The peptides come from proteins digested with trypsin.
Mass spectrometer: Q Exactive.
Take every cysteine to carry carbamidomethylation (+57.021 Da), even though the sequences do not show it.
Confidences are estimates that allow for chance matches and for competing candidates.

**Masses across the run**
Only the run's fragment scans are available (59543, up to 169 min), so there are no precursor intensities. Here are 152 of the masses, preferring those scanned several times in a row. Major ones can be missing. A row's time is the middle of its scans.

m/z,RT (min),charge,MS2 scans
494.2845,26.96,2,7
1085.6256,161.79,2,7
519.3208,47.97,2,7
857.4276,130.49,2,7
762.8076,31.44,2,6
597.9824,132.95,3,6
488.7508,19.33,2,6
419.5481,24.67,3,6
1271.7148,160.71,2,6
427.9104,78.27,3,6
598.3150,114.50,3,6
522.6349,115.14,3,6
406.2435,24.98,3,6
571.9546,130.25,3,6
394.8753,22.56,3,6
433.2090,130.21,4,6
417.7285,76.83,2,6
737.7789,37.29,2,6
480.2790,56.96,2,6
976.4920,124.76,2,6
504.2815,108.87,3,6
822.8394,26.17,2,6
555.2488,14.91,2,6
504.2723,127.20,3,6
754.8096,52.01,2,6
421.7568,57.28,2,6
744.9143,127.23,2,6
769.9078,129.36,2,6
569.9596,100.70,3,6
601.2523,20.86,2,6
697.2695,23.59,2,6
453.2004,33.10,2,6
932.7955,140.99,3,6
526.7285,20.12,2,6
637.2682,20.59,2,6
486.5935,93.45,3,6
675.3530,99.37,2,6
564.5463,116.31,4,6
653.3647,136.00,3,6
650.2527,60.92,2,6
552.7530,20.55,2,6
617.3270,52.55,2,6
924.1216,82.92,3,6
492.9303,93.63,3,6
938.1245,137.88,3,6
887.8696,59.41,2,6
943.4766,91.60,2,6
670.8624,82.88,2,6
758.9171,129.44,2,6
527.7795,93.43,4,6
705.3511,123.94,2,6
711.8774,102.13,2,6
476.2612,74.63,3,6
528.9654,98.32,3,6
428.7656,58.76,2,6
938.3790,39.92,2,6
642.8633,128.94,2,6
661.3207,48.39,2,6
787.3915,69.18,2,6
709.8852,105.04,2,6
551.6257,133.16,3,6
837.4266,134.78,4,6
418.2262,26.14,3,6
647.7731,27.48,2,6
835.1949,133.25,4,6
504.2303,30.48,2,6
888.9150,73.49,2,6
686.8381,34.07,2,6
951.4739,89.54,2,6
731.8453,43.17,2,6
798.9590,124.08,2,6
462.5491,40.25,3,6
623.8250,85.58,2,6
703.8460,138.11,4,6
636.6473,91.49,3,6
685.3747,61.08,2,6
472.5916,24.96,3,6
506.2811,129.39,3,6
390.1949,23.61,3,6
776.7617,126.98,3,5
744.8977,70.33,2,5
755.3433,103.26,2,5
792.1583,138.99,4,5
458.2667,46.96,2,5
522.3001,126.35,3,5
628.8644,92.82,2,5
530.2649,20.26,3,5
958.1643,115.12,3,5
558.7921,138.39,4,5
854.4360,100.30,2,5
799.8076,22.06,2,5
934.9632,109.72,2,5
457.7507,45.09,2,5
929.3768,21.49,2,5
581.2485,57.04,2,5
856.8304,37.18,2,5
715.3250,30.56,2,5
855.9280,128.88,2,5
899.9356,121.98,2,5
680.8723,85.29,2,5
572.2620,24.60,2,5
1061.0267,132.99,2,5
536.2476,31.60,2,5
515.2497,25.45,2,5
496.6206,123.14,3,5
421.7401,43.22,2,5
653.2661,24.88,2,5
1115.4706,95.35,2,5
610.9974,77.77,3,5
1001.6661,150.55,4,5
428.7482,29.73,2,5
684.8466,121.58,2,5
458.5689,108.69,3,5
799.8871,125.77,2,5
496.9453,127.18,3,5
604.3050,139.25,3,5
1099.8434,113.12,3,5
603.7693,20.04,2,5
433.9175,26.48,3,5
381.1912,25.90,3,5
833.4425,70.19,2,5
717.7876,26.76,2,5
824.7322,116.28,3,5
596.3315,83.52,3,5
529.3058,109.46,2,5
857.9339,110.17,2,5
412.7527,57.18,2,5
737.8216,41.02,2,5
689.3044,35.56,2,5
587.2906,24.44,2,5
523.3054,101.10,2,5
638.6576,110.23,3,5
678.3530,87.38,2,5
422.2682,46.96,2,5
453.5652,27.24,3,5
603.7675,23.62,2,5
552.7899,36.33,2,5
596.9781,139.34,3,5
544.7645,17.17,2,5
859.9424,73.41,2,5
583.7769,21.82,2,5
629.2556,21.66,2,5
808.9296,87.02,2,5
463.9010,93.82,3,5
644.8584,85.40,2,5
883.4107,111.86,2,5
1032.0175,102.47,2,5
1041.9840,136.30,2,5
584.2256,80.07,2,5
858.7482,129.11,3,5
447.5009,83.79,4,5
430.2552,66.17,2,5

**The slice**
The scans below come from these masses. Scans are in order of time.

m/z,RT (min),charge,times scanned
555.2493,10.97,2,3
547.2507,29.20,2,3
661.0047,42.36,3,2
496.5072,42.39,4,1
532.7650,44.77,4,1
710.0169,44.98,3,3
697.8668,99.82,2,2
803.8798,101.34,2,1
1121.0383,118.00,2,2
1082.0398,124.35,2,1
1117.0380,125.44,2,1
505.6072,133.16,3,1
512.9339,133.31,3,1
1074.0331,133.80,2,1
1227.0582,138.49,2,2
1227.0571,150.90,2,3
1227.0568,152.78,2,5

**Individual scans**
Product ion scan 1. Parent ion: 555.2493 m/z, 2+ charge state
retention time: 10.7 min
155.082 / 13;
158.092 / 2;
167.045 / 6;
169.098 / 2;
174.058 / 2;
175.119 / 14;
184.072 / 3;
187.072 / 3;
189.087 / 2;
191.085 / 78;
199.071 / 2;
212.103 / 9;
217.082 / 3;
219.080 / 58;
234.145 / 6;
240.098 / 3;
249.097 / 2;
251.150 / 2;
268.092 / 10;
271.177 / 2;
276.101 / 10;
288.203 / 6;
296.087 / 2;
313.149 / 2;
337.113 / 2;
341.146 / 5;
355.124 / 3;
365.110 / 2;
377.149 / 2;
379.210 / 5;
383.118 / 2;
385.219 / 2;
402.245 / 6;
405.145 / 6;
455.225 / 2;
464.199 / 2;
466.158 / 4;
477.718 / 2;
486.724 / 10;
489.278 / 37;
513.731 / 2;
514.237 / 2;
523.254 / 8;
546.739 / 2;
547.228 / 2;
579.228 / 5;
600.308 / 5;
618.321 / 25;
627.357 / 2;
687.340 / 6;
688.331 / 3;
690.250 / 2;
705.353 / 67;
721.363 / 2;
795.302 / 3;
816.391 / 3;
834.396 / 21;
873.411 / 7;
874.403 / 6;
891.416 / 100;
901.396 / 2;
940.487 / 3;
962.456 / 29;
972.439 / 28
Assignment: no peptide assigned

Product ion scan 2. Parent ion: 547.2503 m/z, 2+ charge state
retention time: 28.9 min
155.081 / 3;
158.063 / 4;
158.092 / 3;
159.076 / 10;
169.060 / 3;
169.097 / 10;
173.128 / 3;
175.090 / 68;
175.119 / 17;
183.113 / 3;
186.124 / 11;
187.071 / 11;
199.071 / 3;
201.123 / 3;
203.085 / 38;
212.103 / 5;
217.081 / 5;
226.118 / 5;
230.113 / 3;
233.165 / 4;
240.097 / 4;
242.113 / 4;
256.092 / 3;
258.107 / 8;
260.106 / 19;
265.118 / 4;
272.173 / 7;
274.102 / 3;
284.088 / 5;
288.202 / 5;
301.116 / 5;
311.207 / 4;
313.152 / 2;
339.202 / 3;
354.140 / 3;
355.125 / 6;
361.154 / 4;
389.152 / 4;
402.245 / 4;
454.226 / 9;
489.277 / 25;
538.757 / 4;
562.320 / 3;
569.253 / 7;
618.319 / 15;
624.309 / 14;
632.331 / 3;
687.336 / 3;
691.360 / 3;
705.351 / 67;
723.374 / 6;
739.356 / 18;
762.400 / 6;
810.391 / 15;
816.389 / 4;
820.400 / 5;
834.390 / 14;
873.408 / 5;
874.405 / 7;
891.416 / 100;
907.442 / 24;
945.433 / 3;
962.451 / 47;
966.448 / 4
Assignment: unknown

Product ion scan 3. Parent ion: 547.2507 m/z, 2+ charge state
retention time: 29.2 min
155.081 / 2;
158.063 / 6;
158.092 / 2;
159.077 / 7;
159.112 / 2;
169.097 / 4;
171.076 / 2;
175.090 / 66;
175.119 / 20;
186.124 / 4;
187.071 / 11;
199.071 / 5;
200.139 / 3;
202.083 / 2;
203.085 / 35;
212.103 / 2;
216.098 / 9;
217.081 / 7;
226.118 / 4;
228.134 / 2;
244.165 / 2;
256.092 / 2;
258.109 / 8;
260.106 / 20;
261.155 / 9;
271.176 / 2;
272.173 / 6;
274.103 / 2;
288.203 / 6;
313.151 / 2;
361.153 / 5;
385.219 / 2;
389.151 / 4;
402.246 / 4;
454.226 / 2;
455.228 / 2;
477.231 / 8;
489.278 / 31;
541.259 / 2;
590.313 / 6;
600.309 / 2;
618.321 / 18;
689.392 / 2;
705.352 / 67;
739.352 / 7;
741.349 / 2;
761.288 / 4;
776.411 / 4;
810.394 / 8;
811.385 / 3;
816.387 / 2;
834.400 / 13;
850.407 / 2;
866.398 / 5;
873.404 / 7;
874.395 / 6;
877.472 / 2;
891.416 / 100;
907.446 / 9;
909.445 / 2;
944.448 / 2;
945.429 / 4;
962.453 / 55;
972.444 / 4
Assignment: unassigned

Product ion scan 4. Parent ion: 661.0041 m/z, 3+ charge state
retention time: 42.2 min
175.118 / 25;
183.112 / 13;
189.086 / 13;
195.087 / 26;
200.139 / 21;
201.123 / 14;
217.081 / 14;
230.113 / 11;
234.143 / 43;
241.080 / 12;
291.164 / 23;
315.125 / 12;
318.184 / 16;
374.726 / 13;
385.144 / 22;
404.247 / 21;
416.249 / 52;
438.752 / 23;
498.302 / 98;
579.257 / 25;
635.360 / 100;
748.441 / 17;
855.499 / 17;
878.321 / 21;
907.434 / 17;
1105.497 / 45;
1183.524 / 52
Assignment: REIVHIQGGQCGNQIGSK [90%]
Fragment assignments: 635.360 is b5+, 498.302 is b4+, 1105.497 is y11+, 234.143 is y2+, 438.752 is b7++, 291.164 is y3+, 404.247 is y4+, 748.441 is b6+, 318.184 is b5++, 374.726 is b6++

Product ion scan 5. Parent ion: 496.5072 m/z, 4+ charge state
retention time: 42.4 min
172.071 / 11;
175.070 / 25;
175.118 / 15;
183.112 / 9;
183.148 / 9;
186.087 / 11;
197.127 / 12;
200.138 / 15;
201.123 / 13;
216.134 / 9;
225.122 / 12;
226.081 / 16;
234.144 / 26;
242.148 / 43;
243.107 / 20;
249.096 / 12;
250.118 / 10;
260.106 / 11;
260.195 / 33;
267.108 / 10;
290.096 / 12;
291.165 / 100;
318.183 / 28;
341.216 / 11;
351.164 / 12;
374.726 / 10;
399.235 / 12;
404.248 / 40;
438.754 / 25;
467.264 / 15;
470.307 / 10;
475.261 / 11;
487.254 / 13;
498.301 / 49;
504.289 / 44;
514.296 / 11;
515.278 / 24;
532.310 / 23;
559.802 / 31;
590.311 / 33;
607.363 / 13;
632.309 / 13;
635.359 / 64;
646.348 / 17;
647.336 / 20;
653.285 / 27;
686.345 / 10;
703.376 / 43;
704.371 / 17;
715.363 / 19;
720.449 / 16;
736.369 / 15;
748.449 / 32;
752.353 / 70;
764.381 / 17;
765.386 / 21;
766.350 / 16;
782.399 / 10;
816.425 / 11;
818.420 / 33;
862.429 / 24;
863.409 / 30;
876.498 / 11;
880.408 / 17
Assignment: REIVHIQGGQCGNQIGSK with an M+2 precursor [99%]
Fragment assignments: 291.165 is y3+, 635.359 is b5+, 498.301 is b4+, 703.376 is y7+, 242.148 is internal IQ, 404.248 is y4+, 748.449 is b6+, 559.802 is b10++, 863.409 is y8+, 318.183 is b5++, 234.144 is y2+, 438.754 is b7++, 515.278 is y5-NH3+, 532.310 is y5+, 243.107 is internal NQ, 646.348 is y6+, 720.449 is a6+, 467.264 is b8++, 607.363 is a5+, 399.235 is b3+, 172.071 is internal GN, 876.498 is b7+, 514.296 is y5-H2O+, 186.087 is internal QG, 686.345 is y7-NH3+, 470.307 is a4+, 374.726 is b6++, 216.134 is y2-H2O+

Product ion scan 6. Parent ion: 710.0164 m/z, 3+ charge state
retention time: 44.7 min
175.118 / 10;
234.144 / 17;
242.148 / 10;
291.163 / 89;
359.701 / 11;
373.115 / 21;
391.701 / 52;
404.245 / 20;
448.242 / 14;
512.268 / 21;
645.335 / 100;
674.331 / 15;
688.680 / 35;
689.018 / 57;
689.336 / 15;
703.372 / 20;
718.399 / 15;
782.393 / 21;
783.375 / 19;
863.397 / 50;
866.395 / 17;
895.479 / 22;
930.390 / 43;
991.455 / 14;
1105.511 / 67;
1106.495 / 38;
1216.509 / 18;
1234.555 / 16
Relative to scan 4, the neutral mass is about 147.04 Da heavier. Shared peaks include that scan's y2+, y3+, y4+ and y11+. Shifted by that mass, divided by the ion's charge: that scan's b4+ to 645.335 (b5+ here), b5+ to 782.393 (b6+ here), b5++ to 391.701 (b6++ here), b6+ to 895.479 (b7+ here), b6++ to 448.242 (b7++ here).
Assignment: M[Oxidation]REIVHIQGGQCGNQIGSK [99%]
Fragment assignments: 645.335 is b5+, 291.163 is y3+, 1105.511 is y11+, 689.018 is precursor-CH4SO+++ iso1, 391.701 is b6++, 863.397 is y8+, 688.680 is precursor-CH4SO+++, 895.479 is b7+, 782.393 is b6+, 512.268 is b8++, 404.245 is y4+, 703.372 is y7+, 783.375 is y15-NH3++, 234.144 is y2+, 718.399 is b6-CH4SO+, 991.455 is y9+, 448.242 is b7++, 242.148 is internal IQ

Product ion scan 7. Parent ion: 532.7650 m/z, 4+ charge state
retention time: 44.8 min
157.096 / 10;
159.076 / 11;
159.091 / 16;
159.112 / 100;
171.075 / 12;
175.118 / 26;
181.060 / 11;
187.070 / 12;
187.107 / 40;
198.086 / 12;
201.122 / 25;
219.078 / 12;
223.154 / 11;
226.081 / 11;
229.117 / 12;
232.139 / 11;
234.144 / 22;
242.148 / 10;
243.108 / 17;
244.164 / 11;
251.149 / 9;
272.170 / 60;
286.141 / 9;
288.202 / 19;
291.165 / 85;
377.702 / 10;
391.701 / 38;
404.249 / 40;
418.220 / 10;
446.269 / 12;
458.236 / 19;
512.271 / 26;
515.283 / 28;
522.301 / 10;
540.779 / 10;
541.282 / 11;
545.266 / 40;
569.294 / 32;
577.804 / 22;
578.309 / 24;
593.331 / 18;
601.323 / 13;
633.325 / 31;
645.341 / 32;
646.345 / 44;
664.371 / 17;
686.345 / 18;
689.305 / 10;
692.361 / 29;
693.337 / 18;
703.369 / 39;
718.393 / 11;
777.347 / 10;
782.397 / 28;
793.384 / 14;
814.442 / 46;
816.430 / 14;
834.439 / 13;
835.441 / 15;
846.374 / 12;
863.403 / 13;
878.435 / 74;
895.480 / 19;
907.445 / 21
Same neutral mass as scan 6, in a different charge state and at about the same time. The peaks in common include scan 6's b6++, b7+, b8++, y2+, y3+, y4+, y7+ and y8+.
Assignment: M[Oxidation]REIVHIQGGQCGNQIGSK [99%]
Fragment assignments: 291.165 is y3+, 646.345 is y6+, 404.249 is y4+, 703.369 is y7+, 391.701 is b6++, 569.294 is b10++, 645.341 is b5+, 633.325 is b11++, 782.397 is b6+, 515.283 is y5-NH3+, 512.271 is b8++, 234.144 is y2+, 895.480 is b7+, 686.345 is y7-NH3+, 243.108 is internal QGG, 863.403 is y8+, 846.374 is y8-NH3+, 718.393 is b6-CH4SO+, 541.282 is b9++ iso1, 540.779 is b9++

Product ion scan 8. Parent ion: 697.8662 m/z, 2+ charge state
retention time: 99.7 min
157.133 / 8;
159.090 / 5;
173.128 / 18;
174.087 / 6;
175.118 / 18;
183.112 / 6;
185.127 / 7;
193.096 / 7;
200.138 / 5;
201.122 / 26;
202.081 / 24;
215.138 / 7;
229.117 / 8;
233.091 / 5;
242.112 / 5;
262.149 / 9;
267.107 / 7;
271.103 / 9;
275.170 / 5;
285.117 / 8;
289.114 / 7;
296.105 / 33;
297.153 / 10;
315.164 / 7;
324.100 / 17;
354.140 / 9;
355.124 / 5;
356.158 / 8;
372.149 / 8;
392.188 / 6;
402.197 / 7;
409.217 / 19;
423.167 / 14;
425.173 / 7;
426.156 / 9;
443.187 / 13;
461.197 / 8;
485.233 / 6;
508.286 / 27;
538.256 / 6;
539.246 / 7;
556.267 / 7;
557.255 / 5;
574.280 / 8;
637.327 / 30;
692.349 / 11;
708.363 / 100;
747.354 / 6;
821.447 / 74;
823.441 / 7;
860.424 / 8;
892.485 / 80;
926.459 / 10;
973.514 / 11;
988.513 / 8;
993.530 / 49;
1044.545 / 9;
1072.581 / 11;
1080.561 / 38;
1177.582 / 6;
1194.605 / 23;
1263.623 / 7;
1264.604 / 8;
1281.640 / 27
Assignment: ISNSTAIAEVFSR [99%]
Fragment assignments: 708.363 is y6+, 892.485 is y8+, 821.447 is y7+, 993.530 is y9+, 1080.561 is y10+, 637.327 is y5+, 508.286 is y4+, 1281.640 is y12+, 201.122 is b2+, 202.081 is internal SN, 1194.605 is y11+, 409.217 is y3+, 173.128 is a2+, 175.118 is y1+, 297.153 is b3-H2O+, 271.103 is internal SNS-H2O, 262.149 is y2+, 157.133 is internal AI-CO, 1264.604 is y12-NH3+, 229.117 is internal EV, 574.280 is b6+, 556.267 is b6-H2O+, 185.127 is internal AI, 289.114 is internal SNS, 315.164 is b3+, 1263.623 is y12-H2O+, 402.197 is b4+, 183.112 is b2-H2O+, 174.087 is internal SN-CO, 1177.582 is y11-NH3+, 485.233 is b5-H2O+, 392.188 is y3-NH3+, 557.255 is b6-NH3+

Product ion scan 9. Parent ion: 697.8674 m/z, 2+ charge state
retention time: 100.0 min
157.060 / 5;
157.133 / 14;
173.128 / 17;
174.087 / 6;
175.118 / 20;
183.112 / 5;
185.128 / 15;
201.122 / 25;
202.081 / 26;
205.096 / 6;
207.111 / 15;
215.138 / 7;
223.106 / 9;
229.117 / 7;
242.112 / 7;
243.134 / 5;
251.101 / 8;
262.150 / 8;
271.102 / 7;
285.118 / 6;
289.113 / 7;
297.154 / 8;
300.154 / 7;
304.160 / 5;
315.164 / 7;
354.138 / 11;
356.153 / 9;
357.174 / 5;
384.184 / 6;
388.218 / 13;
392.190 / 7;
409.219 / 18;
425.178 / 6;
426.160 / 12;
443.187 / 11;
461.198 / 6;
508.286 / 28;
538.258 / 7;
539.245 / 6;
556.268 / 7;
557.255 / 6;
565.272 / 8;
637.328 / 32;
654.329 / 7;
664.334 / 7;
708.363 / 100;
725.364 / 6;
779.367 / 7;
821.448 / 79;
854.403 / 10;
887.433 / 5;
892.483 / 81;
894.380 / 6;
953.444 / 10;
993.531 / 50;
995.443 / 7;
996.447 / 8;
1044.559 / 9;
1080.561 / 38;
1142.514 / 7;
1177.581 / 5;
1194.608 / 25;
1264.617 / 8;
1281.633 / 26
Same precursor as scan 8 and at about the same time. Recurring here: scan 8's y5+, y6+, y7+, y8+, y9+, y10+, y11+ and y12+.
Assignment: ISNSTAIAEVFSR [99%]
Fragment assignments: 708.363 is y6+, 892.483 is y8+, 821.448 is y7+, 993.531 is y9+, 1080.561 is y10+, 637.328 is y5+, 508.286 is y4+, 202.081 is internal SN, 1281.633 is y12+, 201.122 is b2+, 1194.608 is y11+, 175.118 is y1+, 409.219 is y3+, 173.128 is a2+, 185.128 is internal AI, 157.133 is internal AI-CO, 1264.617 is y12-NH3+, 297.154 is b3-H2O+, 262.150 is y2+, 271.102 is internal SNS-H2O, 289.113 is internal SNS, 392.190 is y3-NH3+, 229.117 is internal EV, 300.154 is internal AEV, 556.268 is b6-H2O+, 315.164 is b3+, 174.087 is internal SN-CO, 384.184 is b4-H2O+, 557.255 is b6-NH3+, 183.112 is b2-H2O+, 1177.581 is y11-NH3+

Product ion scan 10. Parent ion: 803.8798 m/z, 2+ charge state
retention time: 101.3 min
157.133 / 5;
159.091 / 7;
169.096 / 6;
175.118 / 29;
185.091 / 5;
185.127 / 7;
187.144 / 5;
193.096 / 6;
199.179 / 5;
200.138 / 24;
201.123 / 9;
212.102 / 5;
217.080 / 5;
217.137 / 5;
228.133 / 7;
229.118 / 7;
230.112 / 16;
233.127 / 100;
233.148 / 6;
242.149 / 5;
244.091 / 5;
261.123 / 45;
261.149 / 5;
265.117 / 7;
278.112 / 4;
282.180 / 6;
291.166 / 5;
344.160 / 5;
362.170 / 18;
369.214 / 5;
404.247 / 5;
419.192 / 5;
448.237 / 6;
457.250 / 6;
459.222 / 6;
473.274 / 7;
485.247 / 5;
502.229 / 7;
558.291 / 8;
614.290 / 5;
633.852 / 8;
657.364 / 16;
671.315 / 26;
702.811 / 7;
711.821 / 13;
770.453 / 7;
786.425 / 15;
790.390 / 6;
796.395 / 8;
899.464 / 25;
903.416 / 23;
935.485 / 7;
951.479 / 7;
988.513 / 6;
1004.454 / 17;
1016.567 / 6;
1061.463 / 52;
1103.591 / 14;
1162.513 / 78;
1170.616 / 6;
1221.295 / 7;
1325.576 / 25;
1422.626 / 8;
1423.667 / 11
Assignment: LAPYTGTTMGEYFR [99%]
Fragment assignments: 1162.513 is y10+, 1061.463 is y9+, 175.118 is y1+, 671.315 is y5+, 1325.576 is y11+, 362.170 is internal PYT, 1004.454 is y8+, 711.821 is y12++, 1422.626 is y12+, 185.127 is b2+, 702.811 is y12-H2O++, 282.180 is b3+, 344.160 is internal PYT-H2O, 614.290 is y4+, 485.247 is y3+, 157.133 is a2+, 419.192 is internal PYTG

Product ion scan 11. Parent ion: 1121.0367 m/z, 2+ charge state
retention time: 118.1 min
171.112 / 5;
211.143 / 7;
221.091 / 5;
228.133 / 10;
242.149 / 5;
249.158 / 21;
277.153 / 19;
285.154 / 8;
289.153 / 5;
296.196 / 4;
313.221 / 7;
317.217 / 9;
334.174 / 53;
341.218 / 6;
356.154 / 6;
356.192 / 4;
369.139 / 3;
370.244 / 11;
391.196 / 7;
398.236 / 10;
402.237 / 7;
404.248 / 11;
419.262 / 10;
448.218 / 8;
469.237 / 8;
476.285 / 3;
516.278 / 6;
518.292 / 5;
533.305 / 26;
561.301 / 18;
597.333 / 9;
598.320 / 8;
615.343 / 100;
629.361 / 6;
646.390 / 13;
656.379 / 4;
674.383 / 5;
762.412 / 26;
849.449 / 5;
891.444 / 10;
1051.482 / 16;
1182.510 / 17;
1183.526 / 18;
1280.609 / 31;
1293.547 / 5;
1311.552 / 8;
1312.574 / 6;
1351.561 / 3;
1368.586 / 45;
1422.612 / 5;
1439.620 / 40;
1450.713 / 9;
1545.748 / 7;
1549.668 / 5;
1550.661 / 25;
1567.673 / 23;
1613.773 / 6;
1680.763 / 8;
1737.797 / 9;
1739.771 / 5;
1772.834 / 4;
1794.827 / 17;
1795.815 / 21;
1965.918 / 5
Assignment: IYGLGGIQAGEMCEFPNSGIK [99%]
Fragment assignments: 615.343 is y6+, 334.174 is b3+, 1368.586 is y12+, 1439.620 is y13+, 533.305 is a6+, 762.412 is y7+, 1550.661 is y14-NH3+, 1567.673 is y14+, 249.158 is a2+, 277.153 is b2+, 561.301 is b6+, 1182.510 is y10+, 1051.482 is y9+, 646.390 is a7+, 404.248 is y4+, 228.133 is internal GLG, 891.444 is y8+, 1737.797 is y16+, 597.333 is y6-H2O+, 317.217 is y3+, 1311.552 is y11+, 469.237 is internal PNSGI, 598.320 is y6-NH3+, 285.154 is internal GLGG, 1680.763 is y15+, 391.196 is internal YGLG, 356.154 is internal PNSG, 341.218 is internal LGGI, 221.091 is internal YG, 518.292 is y5+, 171.112 is internal GL, 1293.547 is y11-H2O+, 674.383 is b7+, 1549.668 is y14-H2O+, 242.149 is internal IQ, 356.192 is internal GGIQ, 656.379 is b7-H2O+, 1351.561 is y12-NH3+

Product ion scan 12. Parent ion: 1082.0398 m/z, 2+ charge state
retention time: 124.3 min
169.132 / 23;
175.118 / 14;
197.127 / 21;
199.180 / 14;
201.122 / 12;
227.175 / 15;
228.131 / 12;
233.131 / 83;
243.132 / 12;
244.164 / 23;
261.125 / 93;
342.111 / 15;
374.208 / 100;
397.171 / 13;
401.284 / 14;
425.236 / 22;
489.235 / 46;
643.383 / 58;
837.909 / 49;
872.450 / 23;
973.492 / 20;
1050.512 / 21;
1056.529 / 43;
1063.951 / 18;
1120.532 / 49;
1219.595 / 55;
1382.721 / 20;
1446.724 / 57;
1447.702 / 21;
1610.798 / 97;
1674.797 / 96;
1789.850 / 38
Assignment: M[Oxidation]ILDPMGGLVM[Oxidation]TNDGNAILR [90%]
Fragment assignments: 374.208 is b3+, 1674.797 is y16+, 261.125 is b2+, 233.131 is a2+, 643.383 is y6+, 1446.724 is y14+, 1219.595 is y11+, 837.909 is y16++, 1120.532 is y10+, 489.235 is b4+, 1056.529 is y10-CH4SO+, 1789.850 is y17+, 872.450 is y8+, 425.236 is b4-CH4SO+, 197.127 is b2-CH4SO+, 973.492 is y9+, 1382.721 is y14-CH4SO+, 227.175 is internal IL, 199.180 is internal IL-CO, 175.118 is y1+, 401.284 is y3+, 228.131 is internal GGL

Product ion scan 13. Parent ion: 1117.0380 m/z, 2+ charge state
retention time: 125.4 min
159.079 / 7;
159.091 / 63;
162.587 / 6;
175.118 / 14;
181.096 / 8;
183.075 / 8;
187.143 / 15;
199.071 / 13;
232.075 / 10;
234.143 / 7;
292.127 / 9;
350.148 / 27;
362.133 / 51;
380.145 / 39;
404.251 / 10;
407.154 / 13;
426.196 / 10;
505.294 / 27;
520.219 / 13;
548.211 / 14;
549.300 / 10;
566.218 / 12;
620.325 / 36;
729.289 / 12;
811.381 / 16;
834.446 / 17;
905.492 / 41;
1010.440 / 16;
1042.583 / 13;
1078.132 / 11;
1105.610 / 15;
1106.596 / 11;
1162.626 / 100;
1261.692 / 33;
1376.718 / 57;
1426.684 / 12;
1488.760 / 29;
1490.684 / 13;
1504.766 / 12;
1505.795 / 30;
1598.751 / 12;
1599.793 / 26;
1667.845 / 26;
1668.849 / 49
Assignment: none found

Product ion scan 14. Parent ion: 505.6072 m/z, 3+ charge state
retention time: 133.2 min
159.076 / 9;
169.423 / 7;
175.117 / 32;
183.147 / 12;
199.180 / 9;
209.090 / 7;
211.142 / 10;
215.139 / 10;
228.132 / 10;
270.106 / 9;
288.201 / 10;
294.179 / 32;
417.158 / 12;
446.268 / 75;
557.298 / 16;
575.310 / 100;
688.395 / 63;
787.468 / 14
Assignment: TGEEPLTVLESAIR [99%]
Fragment assignments: 575.310 is y5+, 446.268 is y4+, 688.395 is y6+, 175.117 is y1+, 557.298 is y5-H2O+, 787.468 is y7+, 183.147 is internal PL-CO, 417.158 is b4+, 215.139 is internal LT, 288.201 is y2+, 211.142 is internal PL, 270.106 is b3-H2O+, 159.076 is b2+

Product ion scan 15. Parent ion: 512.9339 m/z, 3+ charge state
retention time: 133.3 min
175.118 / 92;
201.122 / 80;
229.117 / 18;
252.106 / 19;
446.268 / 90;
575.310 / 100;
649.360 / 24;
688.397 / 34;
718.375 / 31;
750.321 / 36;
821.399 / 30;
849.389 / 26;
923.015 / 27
Assignment: TGEEPLTVLESAIR plus a sodium ion in place of a proton (+21.982 Da), site not determined [40%]
Fragment assignments: 575.310 is y5+, 175.118 is y1+, 446.268 is y4+, 201.122 is internal TV, 750.321 is b7+, 688.397 is y6+, 718.375 is y13++, 821.399 is a8+, 849.389 is b8+

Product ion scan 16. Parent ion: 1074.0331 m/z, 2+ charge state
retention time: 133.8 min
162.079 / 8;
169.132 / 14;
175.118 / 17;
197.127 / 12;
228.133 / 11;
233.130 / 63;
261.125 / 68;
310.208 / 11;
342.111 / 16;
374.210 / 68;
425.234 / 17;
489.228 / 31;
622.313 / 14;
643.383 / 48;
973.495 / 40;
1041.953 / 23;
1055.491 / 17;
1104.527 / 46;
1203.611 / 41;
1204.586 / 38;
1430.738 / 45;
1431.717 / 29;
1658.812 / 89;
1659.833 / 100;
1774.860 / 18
Against scan 12, this peptide measures about 16.01 Da lighter. Shared peaks include that scan's b2+, b3+, b4+, y1+, y6+ and y9+. Shifted by that mass: scan 12's y10+ to 1104.527, y14+ to 1430.738, y16+ to 1658.812.
Assignment: M[Oxidation]ILDPMGGLVMTNDGNAILR [90%]
Fragment assignments: 1658.812 is y16+, 261.125 is b2+, 374.210 is b3+, 233.130 is a2+, 643.383 is y6+, 1104.527 is y10+, 1430.738 is y14+, 1203.611 is y11+, 973.495 is y9+, 489.228 is b4+, 175.118 is y1+, 425.234 is b4-CH4SO+, 197.127 is b2-CH4SO+, 310.208 is b3-CH4SO+, 228.133 is internal GGL

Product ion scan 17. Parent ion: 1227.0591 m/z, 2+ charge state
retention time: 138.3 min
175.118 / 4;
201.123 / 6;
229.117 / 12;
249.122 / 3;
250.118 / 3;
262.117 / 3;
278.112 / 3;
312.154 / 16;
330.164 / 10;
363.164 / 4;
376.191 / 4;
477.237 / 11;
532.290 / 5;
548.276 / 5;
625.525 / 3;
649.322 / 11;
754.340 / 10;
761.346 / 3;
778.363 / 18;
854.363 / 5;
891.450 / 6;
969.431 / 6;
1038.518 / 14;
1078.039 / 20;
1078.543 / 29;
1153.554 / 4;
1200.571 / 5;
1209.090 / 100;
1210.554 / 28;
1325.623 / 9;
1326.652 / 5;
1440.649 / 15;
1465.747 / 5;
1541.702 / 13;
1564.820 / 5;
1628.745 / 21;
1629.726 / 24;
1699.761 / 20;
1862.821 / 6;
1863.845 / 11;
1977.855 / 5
Assignment: DITFNYASTDTADFVE[Methyl]TATSNR [30%]
Fragment assignments: 1628.745 is y15+, 1699.761 is y16+, 312.154 is b3-H2O+, 1440.649 is y13+, 1038.518 is y9+, 1541.702 is y14+, 229.117 is b2+, 649.322 is y6+, 477.237 is b4+, 330.164 is b3+, 754.340 is b6+, 1325.623 is y12+, 201.123 is a2+, 891.450 is y8+, 1862.821 is y17+, 548.276 is y5+, 376.191 is y3+, 1153.554 is y10+, 175.118 is y1+, 363.164 is internal TFN, 262.117 is internal FN, 278.112 is internal NY, 249.122 is internal TF, 250.118 is internal NY-CO

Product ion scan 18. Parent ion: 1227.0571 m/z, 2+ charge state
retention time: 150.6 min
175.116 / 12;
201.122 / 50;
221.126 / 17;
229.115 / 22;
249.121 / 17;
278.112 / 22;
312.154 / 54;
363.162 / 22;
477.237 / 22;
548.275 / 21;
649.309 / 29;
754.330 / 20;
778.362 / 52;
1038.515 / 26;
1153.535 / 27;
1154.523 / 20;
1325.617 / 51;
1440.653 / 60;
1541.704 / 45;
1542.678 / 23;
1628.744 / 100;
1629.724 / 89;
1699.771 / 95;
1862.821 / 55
Assignment: unknown

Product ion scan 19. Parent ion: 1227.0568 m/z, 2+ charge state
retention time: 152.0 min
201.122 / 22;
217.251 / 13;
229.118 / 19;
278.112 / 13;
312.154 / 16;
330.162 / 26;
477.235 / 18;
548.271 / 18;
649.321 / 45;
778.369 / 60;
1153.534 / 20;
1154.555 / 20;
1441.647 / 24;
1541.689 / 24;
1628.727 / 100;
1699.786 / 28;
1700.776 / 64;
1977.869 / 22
Assignment: no peptide assigned

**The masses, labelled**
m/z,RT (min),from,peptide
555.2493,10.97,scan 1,unknown
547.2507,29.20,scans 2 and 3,unknown
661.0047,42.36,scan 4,REIVHIQGGQCGNQIGSK
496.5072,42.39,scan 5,REIVHIQGGQCGNQIGSK with an M+2 precursor
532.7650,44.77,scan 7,M[Oxidation]REIVHIQGGQCGNQIGSK
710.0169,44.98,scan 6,M[Oxidation]REIVHIQGGQCGNQIGSK
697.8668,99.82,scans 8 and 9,ISNSTAIAEVFSR
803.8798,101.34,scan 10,LAPYTGTTMGEYFR
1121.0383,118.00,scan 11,IYGLGGIQAGEMCEFPNSGIK
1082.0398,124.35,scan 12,M[Oxidation]ILDPMGGLVM[Oxidation]TNDGNAILR
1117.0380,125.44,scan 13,unknown
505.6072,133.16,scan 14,TGEEPLTVLESAIR
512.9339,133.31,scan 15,"TGEEPLTVLESAIR, carrying a sodium ion in place of a proton (+21.982 Da) at an undetermined site (only a guess)"
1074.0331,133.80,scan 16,M[Oxidation]ILDPMGGLVMTNDGNAILR
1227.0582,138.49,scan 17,DITFNYASTDTADFVE[Methyl]TATSNR (only a guess)
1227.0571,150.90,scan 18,unknown
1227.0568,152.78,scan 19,unknown